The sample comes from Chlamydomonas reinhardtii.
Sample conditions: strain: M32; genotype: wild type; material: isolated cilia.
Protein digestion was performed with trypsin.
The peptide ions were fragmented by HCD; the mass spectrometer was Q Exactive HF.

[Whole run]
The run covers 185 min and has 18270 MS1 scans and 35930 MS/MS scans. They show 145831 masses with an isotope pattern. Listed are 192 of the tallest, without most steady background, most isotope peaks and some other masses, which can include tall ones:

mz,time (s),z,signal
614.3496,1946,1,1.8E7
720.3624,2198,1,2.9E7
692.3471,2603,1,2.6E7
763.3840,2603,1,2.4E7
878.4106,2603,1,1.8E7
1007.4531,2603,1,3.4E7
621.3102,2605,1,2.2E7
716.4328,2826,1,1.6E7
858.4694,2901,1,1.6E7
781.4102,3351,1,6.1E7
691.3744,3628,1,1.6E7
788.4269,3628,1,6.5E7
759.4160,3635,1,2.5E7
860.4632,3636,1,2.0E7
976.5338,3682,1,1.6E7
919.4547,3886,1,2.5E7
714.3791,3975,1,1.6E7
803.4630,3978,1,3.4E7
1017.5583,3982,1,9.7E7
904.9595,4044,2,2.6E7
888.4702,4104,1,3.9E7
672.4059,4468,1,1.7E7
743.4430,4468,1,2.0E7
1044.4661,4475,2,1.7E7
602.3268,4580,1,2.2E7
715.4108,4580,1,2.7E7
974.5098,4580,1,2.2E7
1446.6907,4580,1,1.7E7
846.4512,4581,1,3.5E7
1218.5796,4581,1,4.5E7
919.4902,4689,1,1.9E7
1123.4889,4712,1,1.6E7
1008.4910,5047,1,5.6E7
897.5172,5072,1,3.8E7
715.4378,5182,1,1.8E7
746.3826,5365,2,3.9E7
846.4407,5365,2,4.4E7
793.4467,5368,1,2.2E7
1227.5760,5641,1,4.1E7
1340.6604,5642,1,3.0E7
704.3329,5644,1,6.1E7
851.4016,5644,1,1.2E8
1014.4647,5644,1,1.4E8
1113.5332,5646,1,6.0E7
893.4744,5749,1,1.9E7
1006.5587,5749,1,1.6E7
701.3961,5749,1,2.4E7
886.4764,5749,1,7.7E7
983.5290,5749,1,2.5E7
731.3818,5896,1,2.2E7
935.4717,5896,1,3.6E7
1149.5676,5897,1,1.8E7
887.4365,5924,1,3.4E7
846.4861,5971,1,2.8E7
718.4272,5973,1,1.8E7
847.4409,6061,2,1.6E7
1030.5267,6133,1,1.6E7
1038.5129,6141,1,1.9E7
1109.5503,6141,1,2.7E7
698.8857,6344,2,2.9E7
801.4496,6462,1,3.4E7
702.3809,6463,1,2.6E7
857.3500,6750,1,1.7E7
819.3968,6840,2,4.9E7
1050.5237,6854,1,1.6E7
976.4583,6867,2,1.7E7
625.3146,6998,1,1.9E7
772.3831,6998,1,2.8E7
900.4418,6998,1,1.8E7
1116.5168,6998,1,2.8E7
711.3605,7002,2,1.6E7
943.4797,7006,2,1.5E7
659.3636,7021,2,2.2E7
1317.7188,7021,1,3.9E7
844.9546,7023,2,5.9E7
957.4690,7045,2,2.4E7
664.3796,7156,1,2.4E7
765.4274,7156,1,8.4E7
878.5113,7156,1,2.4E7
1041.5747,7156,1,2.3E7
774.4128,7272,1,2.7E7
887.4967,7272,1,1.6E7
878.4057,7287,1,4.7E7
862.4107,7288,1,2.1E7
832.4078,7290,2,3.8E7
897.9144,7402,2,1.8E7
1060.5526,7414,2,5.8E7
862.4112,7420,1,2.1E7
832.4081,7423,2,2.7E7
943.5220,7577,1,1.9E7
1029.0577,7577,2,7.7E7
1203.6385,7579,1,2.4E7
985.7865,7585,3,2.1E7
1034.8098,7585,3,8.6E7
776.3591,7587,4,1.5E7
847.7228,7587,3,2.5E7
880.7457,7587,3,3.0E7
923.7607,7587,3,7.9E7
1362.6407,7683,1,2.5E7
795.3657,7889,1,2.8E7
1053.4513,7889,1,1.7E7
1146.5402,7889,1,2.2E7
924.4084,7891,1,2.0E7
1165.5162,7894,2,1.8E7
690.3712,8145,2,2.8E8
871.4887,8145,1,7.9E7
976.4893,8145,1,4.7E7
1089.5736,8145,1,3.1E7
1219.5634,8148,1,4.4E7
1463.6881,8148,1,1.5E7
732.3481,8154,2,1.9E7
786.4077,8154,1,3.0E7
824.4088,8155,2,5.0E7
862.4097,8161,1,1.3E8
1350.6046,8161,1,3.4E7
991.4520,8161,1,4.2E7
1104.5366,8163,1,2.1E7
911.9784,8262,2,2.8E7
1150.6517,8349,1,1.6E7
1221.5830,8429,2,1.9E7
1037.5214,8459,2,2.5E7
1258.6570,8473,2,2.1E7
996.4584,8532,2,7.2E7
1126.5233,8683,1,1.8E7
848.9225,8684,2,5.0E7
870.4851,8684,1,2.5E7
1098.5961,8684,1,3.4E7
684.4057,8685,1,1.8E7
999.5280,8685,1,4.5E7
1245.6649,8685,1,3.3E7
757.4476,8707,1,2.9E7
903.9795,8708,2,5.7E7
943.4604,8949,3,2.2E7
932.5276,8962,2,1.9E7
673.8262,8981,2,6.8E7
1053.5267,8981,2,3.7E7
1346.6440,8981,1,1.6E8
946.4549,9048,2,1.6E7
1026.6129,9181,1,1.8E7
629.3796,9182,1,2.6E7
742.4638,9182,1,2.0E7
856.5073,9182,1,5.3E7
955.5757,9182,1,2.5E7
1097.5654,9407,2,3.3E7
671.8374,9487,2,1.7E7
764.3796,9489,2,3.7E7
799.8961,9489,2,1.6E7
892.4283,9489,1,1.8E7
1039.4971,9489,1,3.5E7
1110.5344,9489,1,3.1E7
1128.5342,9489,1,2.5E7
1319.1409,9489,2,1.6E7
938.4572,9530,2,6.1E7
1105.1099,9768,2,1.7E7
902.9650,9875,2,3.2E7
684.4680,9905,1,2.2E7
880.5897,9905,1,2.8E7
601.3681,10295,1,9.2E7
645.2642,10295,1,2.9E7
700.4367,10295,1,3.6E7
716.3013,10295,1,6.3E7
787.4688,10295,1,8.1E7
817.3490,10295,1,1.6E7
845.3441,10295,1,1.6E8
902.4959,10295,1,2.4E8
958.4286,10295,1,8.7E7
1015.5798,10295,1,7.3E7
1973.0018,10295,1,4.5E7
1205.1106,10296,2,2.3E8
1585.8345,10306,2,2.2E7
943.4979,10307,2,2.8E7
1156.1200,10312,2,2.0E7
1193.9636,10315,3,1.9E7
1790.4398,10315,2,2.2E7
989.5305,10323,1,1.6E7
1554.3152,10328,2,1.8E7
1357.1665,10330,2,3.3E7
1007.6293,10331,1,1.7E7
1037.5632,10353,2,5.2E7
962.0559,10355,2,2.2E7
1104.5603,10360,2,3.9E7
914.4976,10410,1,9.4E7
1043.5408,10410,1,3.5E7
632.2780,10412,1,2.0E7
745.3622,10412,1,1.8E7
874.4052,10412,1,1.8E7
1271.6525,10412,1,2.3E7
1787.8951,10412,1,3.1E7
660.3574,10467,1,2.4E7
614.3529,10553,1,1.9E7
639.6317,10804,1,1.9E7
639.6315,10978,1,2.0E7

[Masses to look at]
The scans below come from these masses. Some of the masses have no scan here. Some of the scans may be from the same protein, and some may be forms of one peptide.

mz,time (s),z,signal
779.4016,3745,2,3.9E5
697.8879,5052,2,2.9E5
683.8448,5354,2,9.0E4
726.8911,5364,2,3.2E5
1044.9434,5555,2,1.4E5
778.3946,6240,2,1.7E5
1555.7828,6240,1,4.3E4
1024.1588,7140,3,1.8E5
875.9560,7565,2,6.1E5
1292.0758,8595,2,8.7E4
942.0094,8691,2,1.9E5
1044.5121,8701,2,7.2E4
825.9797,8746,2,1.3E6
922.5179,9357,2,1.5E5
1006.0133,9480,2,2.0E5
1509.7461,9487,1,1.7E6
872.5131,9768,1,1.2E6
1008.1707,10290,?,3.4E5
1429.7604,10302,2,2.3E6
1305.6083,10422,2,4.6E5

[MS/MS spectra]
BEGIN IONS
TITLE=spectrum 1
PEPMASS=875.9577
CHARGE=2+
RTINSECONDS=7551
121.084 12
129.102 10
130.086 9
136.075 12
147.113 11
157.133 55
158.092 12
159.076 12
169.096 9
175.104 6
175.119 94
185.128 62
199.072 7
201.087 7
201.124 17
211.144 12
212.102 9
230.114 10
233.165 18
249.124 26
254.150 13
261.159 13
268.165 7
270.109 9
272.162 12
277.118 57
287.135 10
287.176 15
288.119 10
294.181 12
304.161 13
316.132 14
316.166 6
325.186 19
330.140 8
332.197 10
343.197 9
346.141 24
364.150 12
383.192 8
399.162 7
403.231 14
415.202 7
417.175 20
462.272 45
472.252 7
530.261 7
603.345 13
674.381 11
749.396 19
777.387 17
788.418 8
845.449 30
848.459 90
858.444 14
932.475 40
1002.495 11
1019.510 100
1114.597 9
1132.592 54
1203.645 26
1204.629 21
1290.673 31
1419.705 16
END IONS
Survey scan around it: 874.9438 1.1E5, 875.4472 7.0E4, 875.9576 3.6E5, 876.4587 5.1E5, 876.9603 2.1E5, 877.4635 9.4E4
Peak labels:
y1 175.119
y2 304.161
y3 403.231
y5 603.345
y6 674.381
y7 788.418
y8 845.449
y9 932.475
y10 1019.510
y11 1132.592
y12 1203.645
y13 1290.673
y14 1419.705
b2 185.128
b3 332.197
y1-NH3 158.092
y2-NH3 287.135
y10-NH3 1002.495
y11-H2O 1114.597
b5-H2O 530.261
a2 157.133
int(SA) 159.076
int(LS) 201.124
int(LF-CO) 233.165
int(FE-CO) 249.124
int(SAL-H2O) 254.150
int(LF) 261.159
int(ESA-H2O) 270.109
int(SAL) 272.162
int(FE) 277.118
int(ESA) 288.119
int(SGNA) 330.140
int(FES-H2O) 346.141
int(FES) 364.150
Suggested sequence: ALFESALSSGNASLVER
Probability correct: 99%
Protein: Dynein axonemal heavy chain 7 (CHLRE_05g244250v5, A0A2K3DSC5)

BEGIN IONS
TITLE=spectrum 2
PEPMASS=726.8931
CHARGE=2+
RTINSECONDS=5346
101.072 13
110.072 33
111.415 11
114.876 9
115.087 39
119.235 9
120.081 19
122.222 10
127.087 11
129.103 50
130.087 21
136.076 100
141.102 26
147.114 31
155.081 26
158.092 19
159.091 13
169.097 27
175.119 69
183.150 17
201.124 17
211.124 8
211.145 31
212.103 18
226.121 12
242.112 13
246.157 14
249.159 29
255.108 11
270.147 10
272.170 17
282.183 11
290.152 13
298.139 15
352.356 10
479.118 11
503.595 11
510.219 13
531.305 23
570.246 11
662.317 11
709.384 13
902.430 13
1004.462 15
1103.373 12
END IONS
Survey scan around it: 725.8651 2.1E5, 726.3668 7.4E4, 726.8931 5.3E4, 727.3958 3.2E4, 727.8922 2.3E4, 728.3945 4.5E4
Peak labels: none made
Suggested sequence: not identified

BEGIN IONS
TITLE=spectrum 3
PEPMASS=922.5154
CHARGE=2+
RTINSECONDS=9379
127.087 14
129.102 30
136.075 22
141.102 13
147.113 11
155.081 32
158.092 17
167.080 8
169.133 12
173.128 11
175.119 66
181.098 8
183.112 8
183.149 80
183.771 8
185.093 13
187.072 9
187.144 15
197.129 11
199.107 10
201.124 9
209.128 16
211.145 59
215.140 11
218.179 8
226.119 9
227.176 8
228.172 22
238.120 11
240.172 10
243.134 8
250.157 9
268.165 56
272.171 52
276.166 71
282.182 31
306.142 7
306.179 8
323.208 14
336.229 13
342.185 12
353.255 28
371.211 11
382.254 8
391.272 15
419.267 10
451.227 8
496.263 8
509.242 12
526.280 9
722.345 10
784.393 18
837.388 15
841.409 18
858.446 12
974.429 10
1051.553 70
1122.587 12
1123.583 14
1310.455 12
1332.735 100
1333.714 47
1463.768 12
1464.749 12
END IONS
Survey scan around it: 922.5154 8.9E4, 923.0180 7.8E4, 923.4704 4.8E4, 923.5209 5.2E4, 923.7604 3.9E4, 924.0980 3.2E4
Peak labels:
y1 175.119
y2 276.166
y7 784.393
y8 841.409
y10 1051.553
y10 2+ 526.280
y11 1122.587
y13 1332.735
y14 1463.768
b3 268.165
y1-NH3 158.092
b3-H2O 250.157
a3 240.172
int(PLA) 282.182
int(PLM) 342.185
y11 isotope 1123.583
Suggested sequence: LGPLMPLAPIGPPQADTR
Probability correct: 99%
Protein: WW domain-containing protein (CHLRE_10g421950v5, A0A2K3D995)

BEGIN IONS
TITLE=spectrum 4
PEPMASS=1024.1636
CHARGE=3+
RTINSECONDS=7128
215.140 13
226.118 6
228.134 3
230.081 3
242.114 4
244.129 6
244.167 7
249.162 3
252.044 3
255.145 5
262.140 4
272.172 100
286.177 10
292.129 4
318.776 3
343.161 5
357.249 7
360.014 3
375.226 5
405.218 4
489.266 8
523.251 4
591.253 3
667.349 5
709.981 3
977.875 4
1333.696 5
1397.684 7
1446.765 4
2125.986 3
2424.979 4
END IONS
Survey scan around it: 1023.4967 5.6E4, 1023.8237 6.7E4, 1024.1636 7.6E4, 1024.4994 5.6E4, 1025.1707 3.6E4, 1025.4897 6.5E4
Peak labels:
y2 272.172
y11 1333.696
y11 2+ 667.349
y2-NH3 255.145
int(TL) 215.140
int(LN) 228.134
int(GSF) 292.129
Suggested sequence: MQADNELNGTGSFAPSNM[Oxidation]GDPRFKTLPR via the M+3 peak
Probability correct: 20%
Other contenders: M[Oxidation]QADNELNGTGSFAPSNMGDPRFKTLPR via the M+3 peak (confidence 10%); other (confidence 70%)
Protein: Flagellar associated protein (CHLRE_03g199500v5, A0A2K3DZI2), if the peptide is right

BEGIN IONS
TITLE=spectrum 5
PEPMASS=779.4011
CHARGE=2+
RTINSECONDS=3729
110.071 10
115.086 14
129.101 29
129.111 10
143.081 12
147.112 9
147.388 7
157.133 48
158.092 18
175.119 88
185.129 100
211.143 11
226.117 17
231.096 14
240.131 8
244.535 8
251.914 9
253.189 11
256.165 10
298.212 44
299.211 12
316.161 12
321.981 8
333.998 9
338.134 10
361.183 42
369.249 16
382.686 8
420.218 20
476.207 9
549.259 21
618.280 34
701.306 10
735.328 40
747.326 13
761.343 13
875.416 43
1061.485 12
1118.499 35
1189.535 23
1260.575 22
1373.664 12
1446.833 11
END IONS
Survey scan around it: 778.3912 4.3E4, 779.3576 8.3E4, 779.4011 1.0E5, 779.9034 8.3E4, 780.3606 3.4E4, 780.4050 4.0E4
Peak labels:
y1 175.119
y3 361.183
y4 476.207
y6 618.280
y7 747.326
y8 875.416
y10 1061.485
y11 1118.499
y12 1189.535
y13 1260.575
y14 1373.664
b2 185.129
b3 298.212
b4 369.249
y1-NH3 158.092
a2 157.133
int(AA-CO) 115.086
int(AA) 143.081
int(LAA) 256.165
Suggested sequence: ALLAAGADKEAADADR
Probability correct: 99%
Protein: Uncharacterized protein (CHLRE_11g482001v5, A0A2K3D8S7)

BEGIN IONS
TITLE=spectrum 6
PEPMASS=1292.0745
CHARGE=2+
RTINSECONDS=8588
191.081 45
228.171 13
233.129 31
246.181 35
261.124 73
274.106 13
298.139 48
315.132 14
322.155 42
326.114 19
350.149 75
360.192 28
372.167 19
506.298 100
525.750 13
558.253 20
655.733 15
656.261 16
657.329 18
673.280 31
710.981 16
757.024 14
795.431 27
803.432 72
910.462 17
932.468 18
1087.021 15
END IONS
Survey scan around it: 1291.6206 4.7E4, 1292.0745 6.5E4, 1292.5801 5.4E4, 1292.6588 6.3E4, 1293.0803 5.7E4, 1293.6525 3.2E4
Peak labels:
y2 246.181
y4 506.298
y7 803.432
y8 932.468
b2 350.149
y2-H2O 228.171
a2 322.155
int(PY-CO) 233.129
int(PY) 261.124
int(EPA) 298.139
int(PYV) 360.192
int(WNA) 372.167
int(PAEPY) 558.253
Suggested sequence: YWWNAETGESTYYEPAEPYVK
Probability correct: 90%
Protein: WW domain-containing protein (CHLRE_10g421950v5, A0A2K3D995)

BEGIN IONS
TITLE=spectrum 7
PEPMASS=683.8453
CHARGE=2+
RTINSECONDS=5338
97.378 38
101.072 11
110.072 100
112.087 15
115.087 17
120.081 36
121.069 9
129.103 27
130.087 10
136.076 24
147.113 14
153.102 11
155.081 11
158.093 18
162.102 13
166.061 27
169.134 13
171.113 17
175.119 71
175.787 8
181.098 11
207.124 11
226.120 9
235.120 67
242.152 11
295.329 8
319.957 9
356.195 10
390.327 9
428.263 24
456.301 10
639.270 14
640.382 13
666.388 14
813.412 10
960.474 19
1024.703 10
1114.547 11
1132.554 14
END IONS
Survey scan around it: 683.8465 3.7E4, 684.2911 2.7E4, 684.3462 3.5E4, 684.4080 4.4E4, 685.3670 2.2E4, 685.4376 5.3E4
Peak labels:
y1 175.119
y7 813.412
y8 960.474
y10 1132.554
b2 235.120
y1-NH3 158.093
y10-H2O 1114.547
a2 207.124
imm(H) 110.072
imm(R-NH3) 112.087
imm(F) 120.081
imm(Y) 136.076
Suggested sequence: PHTAFTATTTYR
Probability correct: 75%
Other contenders: other (confidence 25%)
Protein: Flagellar associated protein (CHLRE_03g199500v5, A0A2K3DZI2), if the peptide is right

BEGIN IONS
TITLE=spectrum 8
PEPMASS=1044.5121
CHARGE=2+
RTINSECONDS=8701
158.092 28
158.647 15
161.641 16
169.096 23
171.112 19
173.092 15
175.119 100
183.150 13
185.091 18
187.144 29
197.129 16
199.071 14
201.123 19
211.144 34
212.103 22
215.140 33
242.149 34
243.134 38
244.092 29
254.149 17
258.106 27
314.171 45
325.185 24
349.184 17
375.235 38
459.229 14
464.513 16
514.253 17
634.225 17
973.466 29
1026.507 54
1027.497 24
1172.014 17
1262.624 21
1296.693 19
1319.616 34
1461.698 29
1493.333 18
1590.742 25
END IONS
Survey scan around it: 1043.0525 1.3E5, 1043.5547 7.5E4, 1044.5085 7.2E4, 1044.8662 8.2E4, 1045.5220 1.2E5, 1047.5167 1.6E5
Peak labels:
y1 175.119
y3 375.235
y12 1319.616
y14 1461.698
y15 1590.742
b2 243.134
b3 314.171
y1-NH3 158.092
a2 215.140
Suggested sequence: LEAALEAAGMQAAEIEDISR
Probability correct: 90%
Protein: Uncharacterized protein (CHLRE_12g542700v5, A0A2K3D6S4)

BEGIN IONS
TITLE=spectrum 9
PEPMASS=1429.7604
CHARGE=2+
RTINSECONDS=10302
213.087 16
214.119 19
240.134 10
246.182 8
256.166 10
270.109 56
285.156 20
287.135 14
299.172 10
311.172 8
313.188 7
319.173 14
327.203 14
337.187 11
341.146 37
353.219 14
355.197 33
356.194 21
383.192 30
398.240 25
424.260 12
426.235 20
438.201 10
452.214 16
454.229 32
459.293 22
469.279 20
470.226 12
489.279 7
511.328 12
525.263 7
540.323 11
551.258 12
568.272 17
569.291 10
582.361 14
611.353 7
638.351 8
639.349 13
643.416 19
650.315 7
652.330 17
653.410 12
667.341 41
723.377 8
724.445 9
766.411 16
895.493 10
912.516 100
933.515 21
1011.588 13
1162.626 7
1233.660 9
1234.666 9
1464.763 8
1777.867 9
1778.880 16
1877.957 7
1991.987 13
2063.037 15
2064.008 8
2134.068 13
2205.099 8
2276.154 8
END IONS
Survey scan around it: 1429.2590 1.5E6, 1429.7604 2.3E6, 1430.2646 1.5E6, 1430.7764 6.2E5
Peak labels:
y3 319.173
y5 489.279
y7 723.377
y9 933.515
y12 1162.626
y13 1233.660
y18 1778.880
y19 1877.957
y20 1991.987
y21 2063.037
y22 2134.068
y23 2205.099
y24 2276.154
b3 214.119
b4 285.156
b5 356.194
b6 469.279
b7 582.361
b8 653.410
b9 724.445
int(AAL) 256.166
int(AAAL) 327.203
y13 isotope 1234.666
Suggested sequence: AAAAALLAAAANVN[Deamidated]AETEAGATPLYAAVSGR via the M+1 peak
Probability correct: 55%
Other contenders: AAAAALLAAAAN[Deamidated]VNAETEAGATPLYAAVSGR via the M+1 peak (confidence 30%); other (confidence 15%)
Protein: Uncharacterized protein (CHLRE_11g482001v5, A0A2K3D8S7)

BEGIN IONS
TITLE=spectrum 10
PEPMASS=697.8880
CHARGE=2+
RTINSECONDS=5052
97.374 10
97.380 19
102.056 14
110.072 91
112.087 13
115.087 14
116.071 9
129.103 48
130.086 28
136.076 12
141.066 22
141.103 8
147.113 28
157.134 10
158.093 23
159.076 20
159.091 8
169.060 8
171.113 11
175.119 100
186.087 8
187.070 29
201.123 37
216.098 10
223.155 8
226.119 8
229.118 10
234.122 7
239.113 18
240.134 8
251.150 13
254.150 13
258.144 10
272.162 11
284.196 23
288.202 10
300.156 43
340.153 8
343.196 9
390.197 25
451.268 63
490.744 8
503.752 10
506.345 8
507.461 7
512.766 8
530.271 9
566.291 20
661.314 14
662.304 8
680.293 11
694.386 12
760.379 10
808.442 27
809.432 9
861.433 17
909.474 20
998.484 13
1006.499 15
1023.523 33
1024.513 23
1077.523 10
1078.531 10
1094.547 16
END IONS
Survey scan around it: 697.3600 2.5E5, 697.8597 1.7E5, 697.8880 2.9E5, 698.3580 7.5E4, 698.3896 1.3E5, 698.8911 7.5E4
Peak labels:
y1 147.113
y4 390.197
y7 661.314
y8 760.379
y9 861.433
y10 998.484
b2 171.113
b3 284.196
y1-H2O 129.103
y1-NH3 130.086
y2-H2O 258.144
y10-H2O 2+ 490.744
y11-NH3 1094.547
int(TVA-H2O) 254.150
int(TVA) 272.162
int(TVAA) 343.196
int(LHTV) 451.268
imm(E) 102.056
imm(H) 110.072
Suggested sequence: LGLLHTVAAEGGEK
Probability correct: 99%
Protein: WW domain-containing protein (CHLRE_10g421950v5, A0A2K3D995)

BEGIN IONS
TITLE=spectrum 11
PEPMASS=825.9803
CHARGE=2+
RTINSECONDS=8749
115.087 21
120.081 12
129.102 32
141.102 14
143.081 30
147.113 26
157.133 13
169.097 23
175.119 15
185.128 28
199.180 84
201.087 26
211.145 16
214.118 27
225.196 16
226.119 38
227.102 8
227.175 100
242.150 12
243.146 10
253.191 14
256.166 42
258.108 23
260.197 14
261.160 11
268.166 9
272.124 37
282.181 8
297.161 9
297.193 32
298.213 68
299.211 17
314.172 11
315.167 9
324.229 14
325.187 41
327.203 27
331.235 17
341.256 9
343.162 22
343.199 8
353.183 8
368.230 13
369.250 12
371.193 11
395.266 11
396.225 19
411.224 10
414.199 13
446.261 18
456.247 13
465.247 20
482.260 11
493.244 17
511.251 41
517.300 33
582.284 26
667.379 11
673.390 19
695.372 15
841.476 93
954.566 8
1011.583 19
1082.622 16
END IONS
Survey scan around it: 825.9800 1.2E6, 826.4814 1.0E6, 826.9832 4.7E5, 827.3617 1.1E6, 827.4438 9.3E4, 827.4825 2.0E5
Peak labels:
y1 147.113
y2 260.197
y3 331.235
y4 446.261
y5 517.300
y7 673.390
y9 841.476
y10 954.566
y11 1011.583
y12 1082.622
b2 227.175
b3 298.213
b4 369.250
y1-H2O 129.102
a2 199.180
a4 341.256
int(AAA) 214.118
int(PAG) 226.119
int(AGL) 242.150
int(LAA) 256.166
int(EAG) 258.108
int(GLP) 268.166
int(AAE) 272.124
int(LPA) 282.181
int(PAGV) 325.187
int(LAAA) 327.203
int(AAAE) 343.162
int(EAGL) 371.193
int(PAGVA) 396.225
int(PAGVAD) 511.251
Suggested sequence: LLAAAEAGLPAGVADALK
Probability correct: 99%
Protein: Uncharacterized protein (CHLRE_11g482001v5, A0A2K3D8S7)

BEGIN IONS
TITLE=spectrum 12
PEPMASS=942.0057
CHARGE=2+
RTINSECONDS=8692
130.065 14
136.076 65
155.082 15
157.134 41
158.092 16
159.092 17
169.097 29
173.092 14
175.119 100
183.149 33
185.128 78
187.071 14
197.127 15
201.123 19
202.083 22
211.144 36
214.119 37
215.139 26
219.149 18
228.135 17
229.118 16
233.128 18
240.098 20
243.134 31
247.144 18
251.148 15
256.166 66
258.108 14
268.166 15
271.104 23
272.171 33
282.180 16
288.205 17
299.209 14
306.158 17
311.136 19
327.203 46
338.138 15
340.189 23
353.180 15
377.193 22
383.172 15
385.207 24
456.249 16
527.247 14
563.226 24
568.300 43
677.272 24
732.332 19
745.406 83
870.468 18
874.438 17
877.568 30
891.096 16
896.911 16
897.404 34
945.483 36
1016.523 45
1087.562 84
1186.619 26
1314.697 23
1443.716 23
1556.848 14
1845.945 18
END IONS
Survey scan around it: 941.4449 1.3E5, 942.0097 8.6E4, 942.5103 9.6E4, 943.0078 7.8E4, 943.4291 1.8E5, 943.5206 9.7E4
Peak labels:
y1 175.119
y2 306.158
y3 377.193
y7 745.406
y8 874.438
y9 945.483
y10 1016.523
y11 1087.562
y12 1186.619
y13 1314.697
y14 1443.716
b2 185.128
b3 256.166
b4 327.203
y1-NH3 158.092
a2 157.134
a4 299.209
int(SL) 201.123
int(AAA) 214.119
int(LE-CO) 215.139
int(QV) 228.135
int(EQ-H2O) 240.098
int(LE) 243.134
int(EQ) 258.108
int(AALE) 385.207
Suggested sequence: LAAALEQVAAAEPSLAAMR
Probability correct: 99%
Protein: Uncharacterized protein (CHLRE_12g542700v5, A0A2K3D6S4)

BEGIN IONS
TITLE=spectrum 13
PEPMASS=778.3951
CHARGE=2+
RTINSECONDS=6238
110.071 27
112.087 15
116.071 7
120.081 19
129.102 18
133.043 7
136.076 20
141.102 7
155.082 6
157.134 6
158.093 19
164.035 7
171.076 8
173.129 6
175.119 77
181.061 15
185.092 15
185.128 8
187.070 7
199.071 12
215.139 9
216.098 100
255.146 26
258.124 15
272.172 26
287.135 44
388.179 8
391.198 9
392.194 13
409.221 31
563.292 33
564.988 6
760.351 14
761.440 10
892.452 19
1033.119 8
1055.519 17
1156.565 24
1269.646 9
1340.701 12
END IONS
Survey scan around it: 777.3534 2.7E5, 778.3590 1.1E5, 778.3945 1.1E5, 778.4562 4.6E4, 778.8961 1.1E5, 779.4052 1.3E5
Peak labels:
y1 175.119
y2 272.172
y4 563.292
y7 892.452
y8 1055.519
y9 1156.565
y10 1269.646
b2 216.098
b3 287.135
y1-NH3 158.093
y2-NH3 255.146
b2-NH3 199.071
int(AL-CO) 157.134
int(AL) 185.128
int(LT) 215.139
imm(R-NH3) 112.087
imm(Y) 136.076
Suggested sequence: SQALTYTLDQYPR
Probability correct: 99%
Protein: Flagellar associated protein (CHLRE_03g199500v5, A0A2K3DZI2)

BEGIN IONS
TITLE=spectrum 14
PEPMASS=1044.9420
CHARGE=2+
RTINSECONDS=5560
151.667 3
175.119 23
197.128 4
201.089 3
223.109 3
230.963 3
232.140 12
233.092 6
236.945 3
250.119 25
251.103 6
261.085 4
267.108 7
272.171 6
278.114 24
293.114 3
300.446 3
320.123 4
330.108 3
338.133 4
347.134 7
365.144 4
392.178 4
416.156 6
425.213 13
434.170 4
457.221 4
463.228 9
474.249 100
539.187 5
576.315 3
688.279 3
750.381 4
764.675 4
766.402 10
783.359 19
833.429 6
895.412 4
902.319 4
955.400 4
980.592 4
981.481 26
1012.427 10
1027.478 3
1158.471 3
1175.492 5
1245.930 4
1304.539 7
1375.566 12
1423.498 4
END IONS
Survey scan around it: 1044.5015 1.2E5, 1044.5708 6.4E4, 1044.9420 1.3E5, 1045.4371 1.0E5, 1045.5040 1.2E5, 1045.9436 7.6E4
Peak labels:
y1 175.119
y4 474.249
y7 783.359
y9 955.400
y10 1012.427
y11 1175.492
y12 1304.539
y13 1375.566
b2 278.114
b3 365.144
y4-NH3 457.221
y11-NH3 1158.471
b2-NH3 261.085
b3-H2O 347.134
b4-H2O 434.170
a2 250.119
int(AE) 201.089
int(YS-CO) 223.109
int(YS-H2O) 233.092
int(YS) 251.103
int(EY) 293.114
int(YSS-H2O) 320.123
int(YSS) 338.133
Suggested sequence: NYSSYVAEYGGDGHDPMAR
Probability correct: 99%
Protein: Flagellar associated protein (CHLRE_03g199500v5, A0A2K3DZI2)

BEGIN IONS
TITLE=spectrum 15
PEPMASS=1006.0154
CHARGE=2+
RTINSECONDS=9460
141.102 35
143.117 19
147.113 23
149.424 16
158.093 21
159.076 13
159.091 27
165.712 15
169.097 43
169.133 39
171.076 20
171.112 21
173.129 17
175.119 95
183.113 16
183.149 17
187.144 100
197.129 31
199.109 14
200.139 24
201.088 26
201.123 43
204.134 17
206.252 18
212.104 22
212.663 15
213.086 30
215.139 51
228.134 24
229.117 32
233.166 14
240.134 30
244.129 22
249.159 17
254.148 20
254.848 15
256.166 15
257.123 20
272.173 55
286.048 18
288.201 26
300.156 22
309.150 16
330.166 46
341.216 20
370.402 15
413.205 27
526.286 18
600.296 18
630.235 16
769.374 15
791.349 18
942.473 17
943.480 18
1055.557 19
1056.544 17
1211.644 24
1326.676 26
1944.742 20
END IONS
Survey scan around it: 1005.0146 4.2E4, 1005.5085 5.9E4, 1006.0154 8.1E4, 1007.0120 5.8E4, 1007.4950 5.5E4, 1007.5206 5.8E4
Peak labels:
y1 175.119
y2 288.201
y7 942.473
y8 1055.557
y10 1211.644
y11 1326.676
b2 215.139
b3 330.166
y1-NH3 158.093
b2-H2O 197.129
a2 187.144
y7 isotope 943.480
Suggested sequence: TIDINQDGVLTFNEYLR
Probability correct: 99%
Protein: EF-hand domain-containing protein (CHLRE_12g527450v5, A8J5D7)

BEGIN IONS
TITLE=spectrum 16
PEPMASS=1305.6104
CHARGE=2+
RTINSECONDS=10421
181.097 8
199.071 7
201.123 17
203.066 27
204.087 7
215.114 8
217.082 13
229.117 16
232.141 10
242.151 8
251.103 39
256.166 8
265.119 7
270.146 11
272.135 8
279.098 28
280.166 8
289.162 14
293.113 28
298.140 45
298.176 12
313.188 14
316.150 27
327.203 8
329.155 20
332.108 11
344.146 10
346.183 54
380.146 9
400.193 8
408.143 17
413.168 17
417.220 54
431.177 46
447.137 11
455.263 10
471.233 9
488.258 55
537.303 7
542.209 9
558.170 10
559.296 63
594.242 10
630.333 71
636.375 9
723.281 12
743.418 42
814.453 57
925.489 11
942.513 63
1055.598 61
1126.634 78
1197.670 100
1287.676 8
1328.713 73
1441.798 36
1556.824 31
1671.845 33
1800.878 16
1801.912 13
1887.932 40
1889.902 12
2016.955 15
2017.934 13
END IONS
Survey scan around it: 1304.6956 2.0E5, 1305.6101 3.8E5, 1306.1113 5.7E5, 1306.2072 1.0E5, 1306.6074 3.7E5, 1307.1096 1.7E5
Peak labels:
y2 232.141
y3 289.162
y4 346.183
y5 417.220
y6 488.258
y7 559.296
y8 630.333
y9 743.418
y10 814.453
y11 942.513
y12 1055.598
y13 1126.634
y14 1197.670
y15 1328.713
y16 1441.798
y17 1556.824
y18 1671.845
y19 1800.878
y20 1887.932
y21 2016.955
b2 203.066
b3 316.150
b4 431.177
b5 594.242
b6 723.281
y2-NH3 215.114
y3-NH3 272.135
y4-NH3 329.155
y5-NH3 400.193
y6-NH3 471.233
y11-NH3 925.489
b3-H2O 298.140
b4-H2O 413.168
int(ES-H2O) 199.071
int(SL) 201.123
int(ES) 217.082
int(LD) 229.117
int(LQ) 242.151
int(DY-CO) 251.103
int(AAL) 256.166
int(YE-CO) 265.119
int(DY) 279.098
int(YE) 293.113
int(ALQ) 313.188
int(ALAA) 327.203
int(SED) 332.108
int(DDL) 344.146
int(YES) 380.146
int(DYE) 408.143
int(SEDD) 447.137
Suggested sequence: DSLDYESEDDLMAALQALAAAAGGGR
Probability correct: 99%
Protein: Uncharacterized protein (CHLRE_11g482001v5, A0A2K3D8S7)

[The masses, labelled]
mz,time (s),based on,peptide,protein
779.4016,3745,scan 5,ALLAAGADKEAADADR,Uncharacterized protein (A0A2K3D8S7)
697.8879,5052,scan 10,LGLLHTVAAEGGEK,WW domain-containing protein (A0A2K3D995)
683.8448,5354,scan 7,PHTAFTATTTYR (uncertain),"Flagellar associated protein (A0A2K3DZI2), if the peptide is right"
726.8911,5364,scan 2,unknown,-
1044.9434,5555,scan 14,NYSSYVAEYGGDGHDPMAR,Flagellar associated protein (A0A2K3DZI2)
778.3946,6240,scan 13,SQALTYTLDQYPR,Flagellar associated protein (A0A2K3DZI2)
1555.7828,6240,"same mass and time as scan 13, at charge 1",SQALTYTLDQYPR,Flagellar associated protein (A0A2K3DZI2)
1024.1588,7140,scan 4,MQADNELNGTGSFAPSNM[Oxidation]GDPRFKTLPR via the M+3 peak (only a guess),"Flagellar associated protein (A0A2K3DZI2), if the peptide is right"
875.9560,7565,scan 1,ALFESALSSGNASLVER,Dynein axonemal heavy chain 7 (A0A2K3DSC5)
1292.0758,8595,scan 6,YWWNAETGESTYYEPAEPYVK,WW domain-containing protein (A0A2K3D995)
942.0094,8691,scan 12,LAAALEQVAAAEPSLAAMR,Uncharacterized protein (A0A2K3D6S4)
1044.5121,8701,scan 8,LEAALEAAGMQAAEIEDISR,Uncharacterized protein (A0A2K3D6S4)
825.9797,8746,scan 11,LLAAAEAGLPAGVADALK,Uncharacterized protein (A0A2K3D8S7)
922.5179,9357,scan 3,LGPLMPLAPIGPPQADTR,WW domain-containing protein (A0A2K3D995)
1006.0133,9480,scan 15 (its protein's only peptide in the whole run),TIDINQDGVLTFNEYLR,EF-hand domain-containing protein (A8J5D7) (rests on one peptide)
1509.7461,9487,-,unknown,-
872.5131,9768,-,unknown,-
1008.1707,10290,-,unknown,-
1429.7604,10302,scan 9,AAAAALLAAAANVN[Deamidated]AETEAGATPLYAAVSGR via the M+1 peak (uncertain),Uncharacterized protein (A0A2K3D8S7)
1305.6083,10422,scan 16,DSLDYESEDDLMAALQALAAAAGGGR,Uncharacterized protein (A0A2K3D8S7)

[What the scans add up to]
- Scans 3, 6 and 10: 3 peptides of WW domain-containing protein (CHLRE_10g421950v5, A0A2K3D995). These scans cover residues 27-44, 627-640 and 703-723 of its 755 residues.
- Scans 5, 9, 11 and 16: 4 peptides of Uncharacterized protein (CHLRE_11g482001v5, A0A2K3D8S7). These scans cover residues 665-690, 717-734, 826-856 and 937-952 of its 1101 residues.
- Scans 8 and 12: 2 peptides of Uncharacterized protein (CHLRE_12g542700v5, A0A2K3D6S4). These scans cover residues 1136-1154 and 1272-1291 of its 1736 residues.
- Scans 13 and 14: 2 peptides of Flagellar associated protein (CHLRE_03g199500v5, A0A2K3DZI2). These scans cover residues 273-291 and 351-363 of its 483 residues. Scans 4 and 7 may belong here too.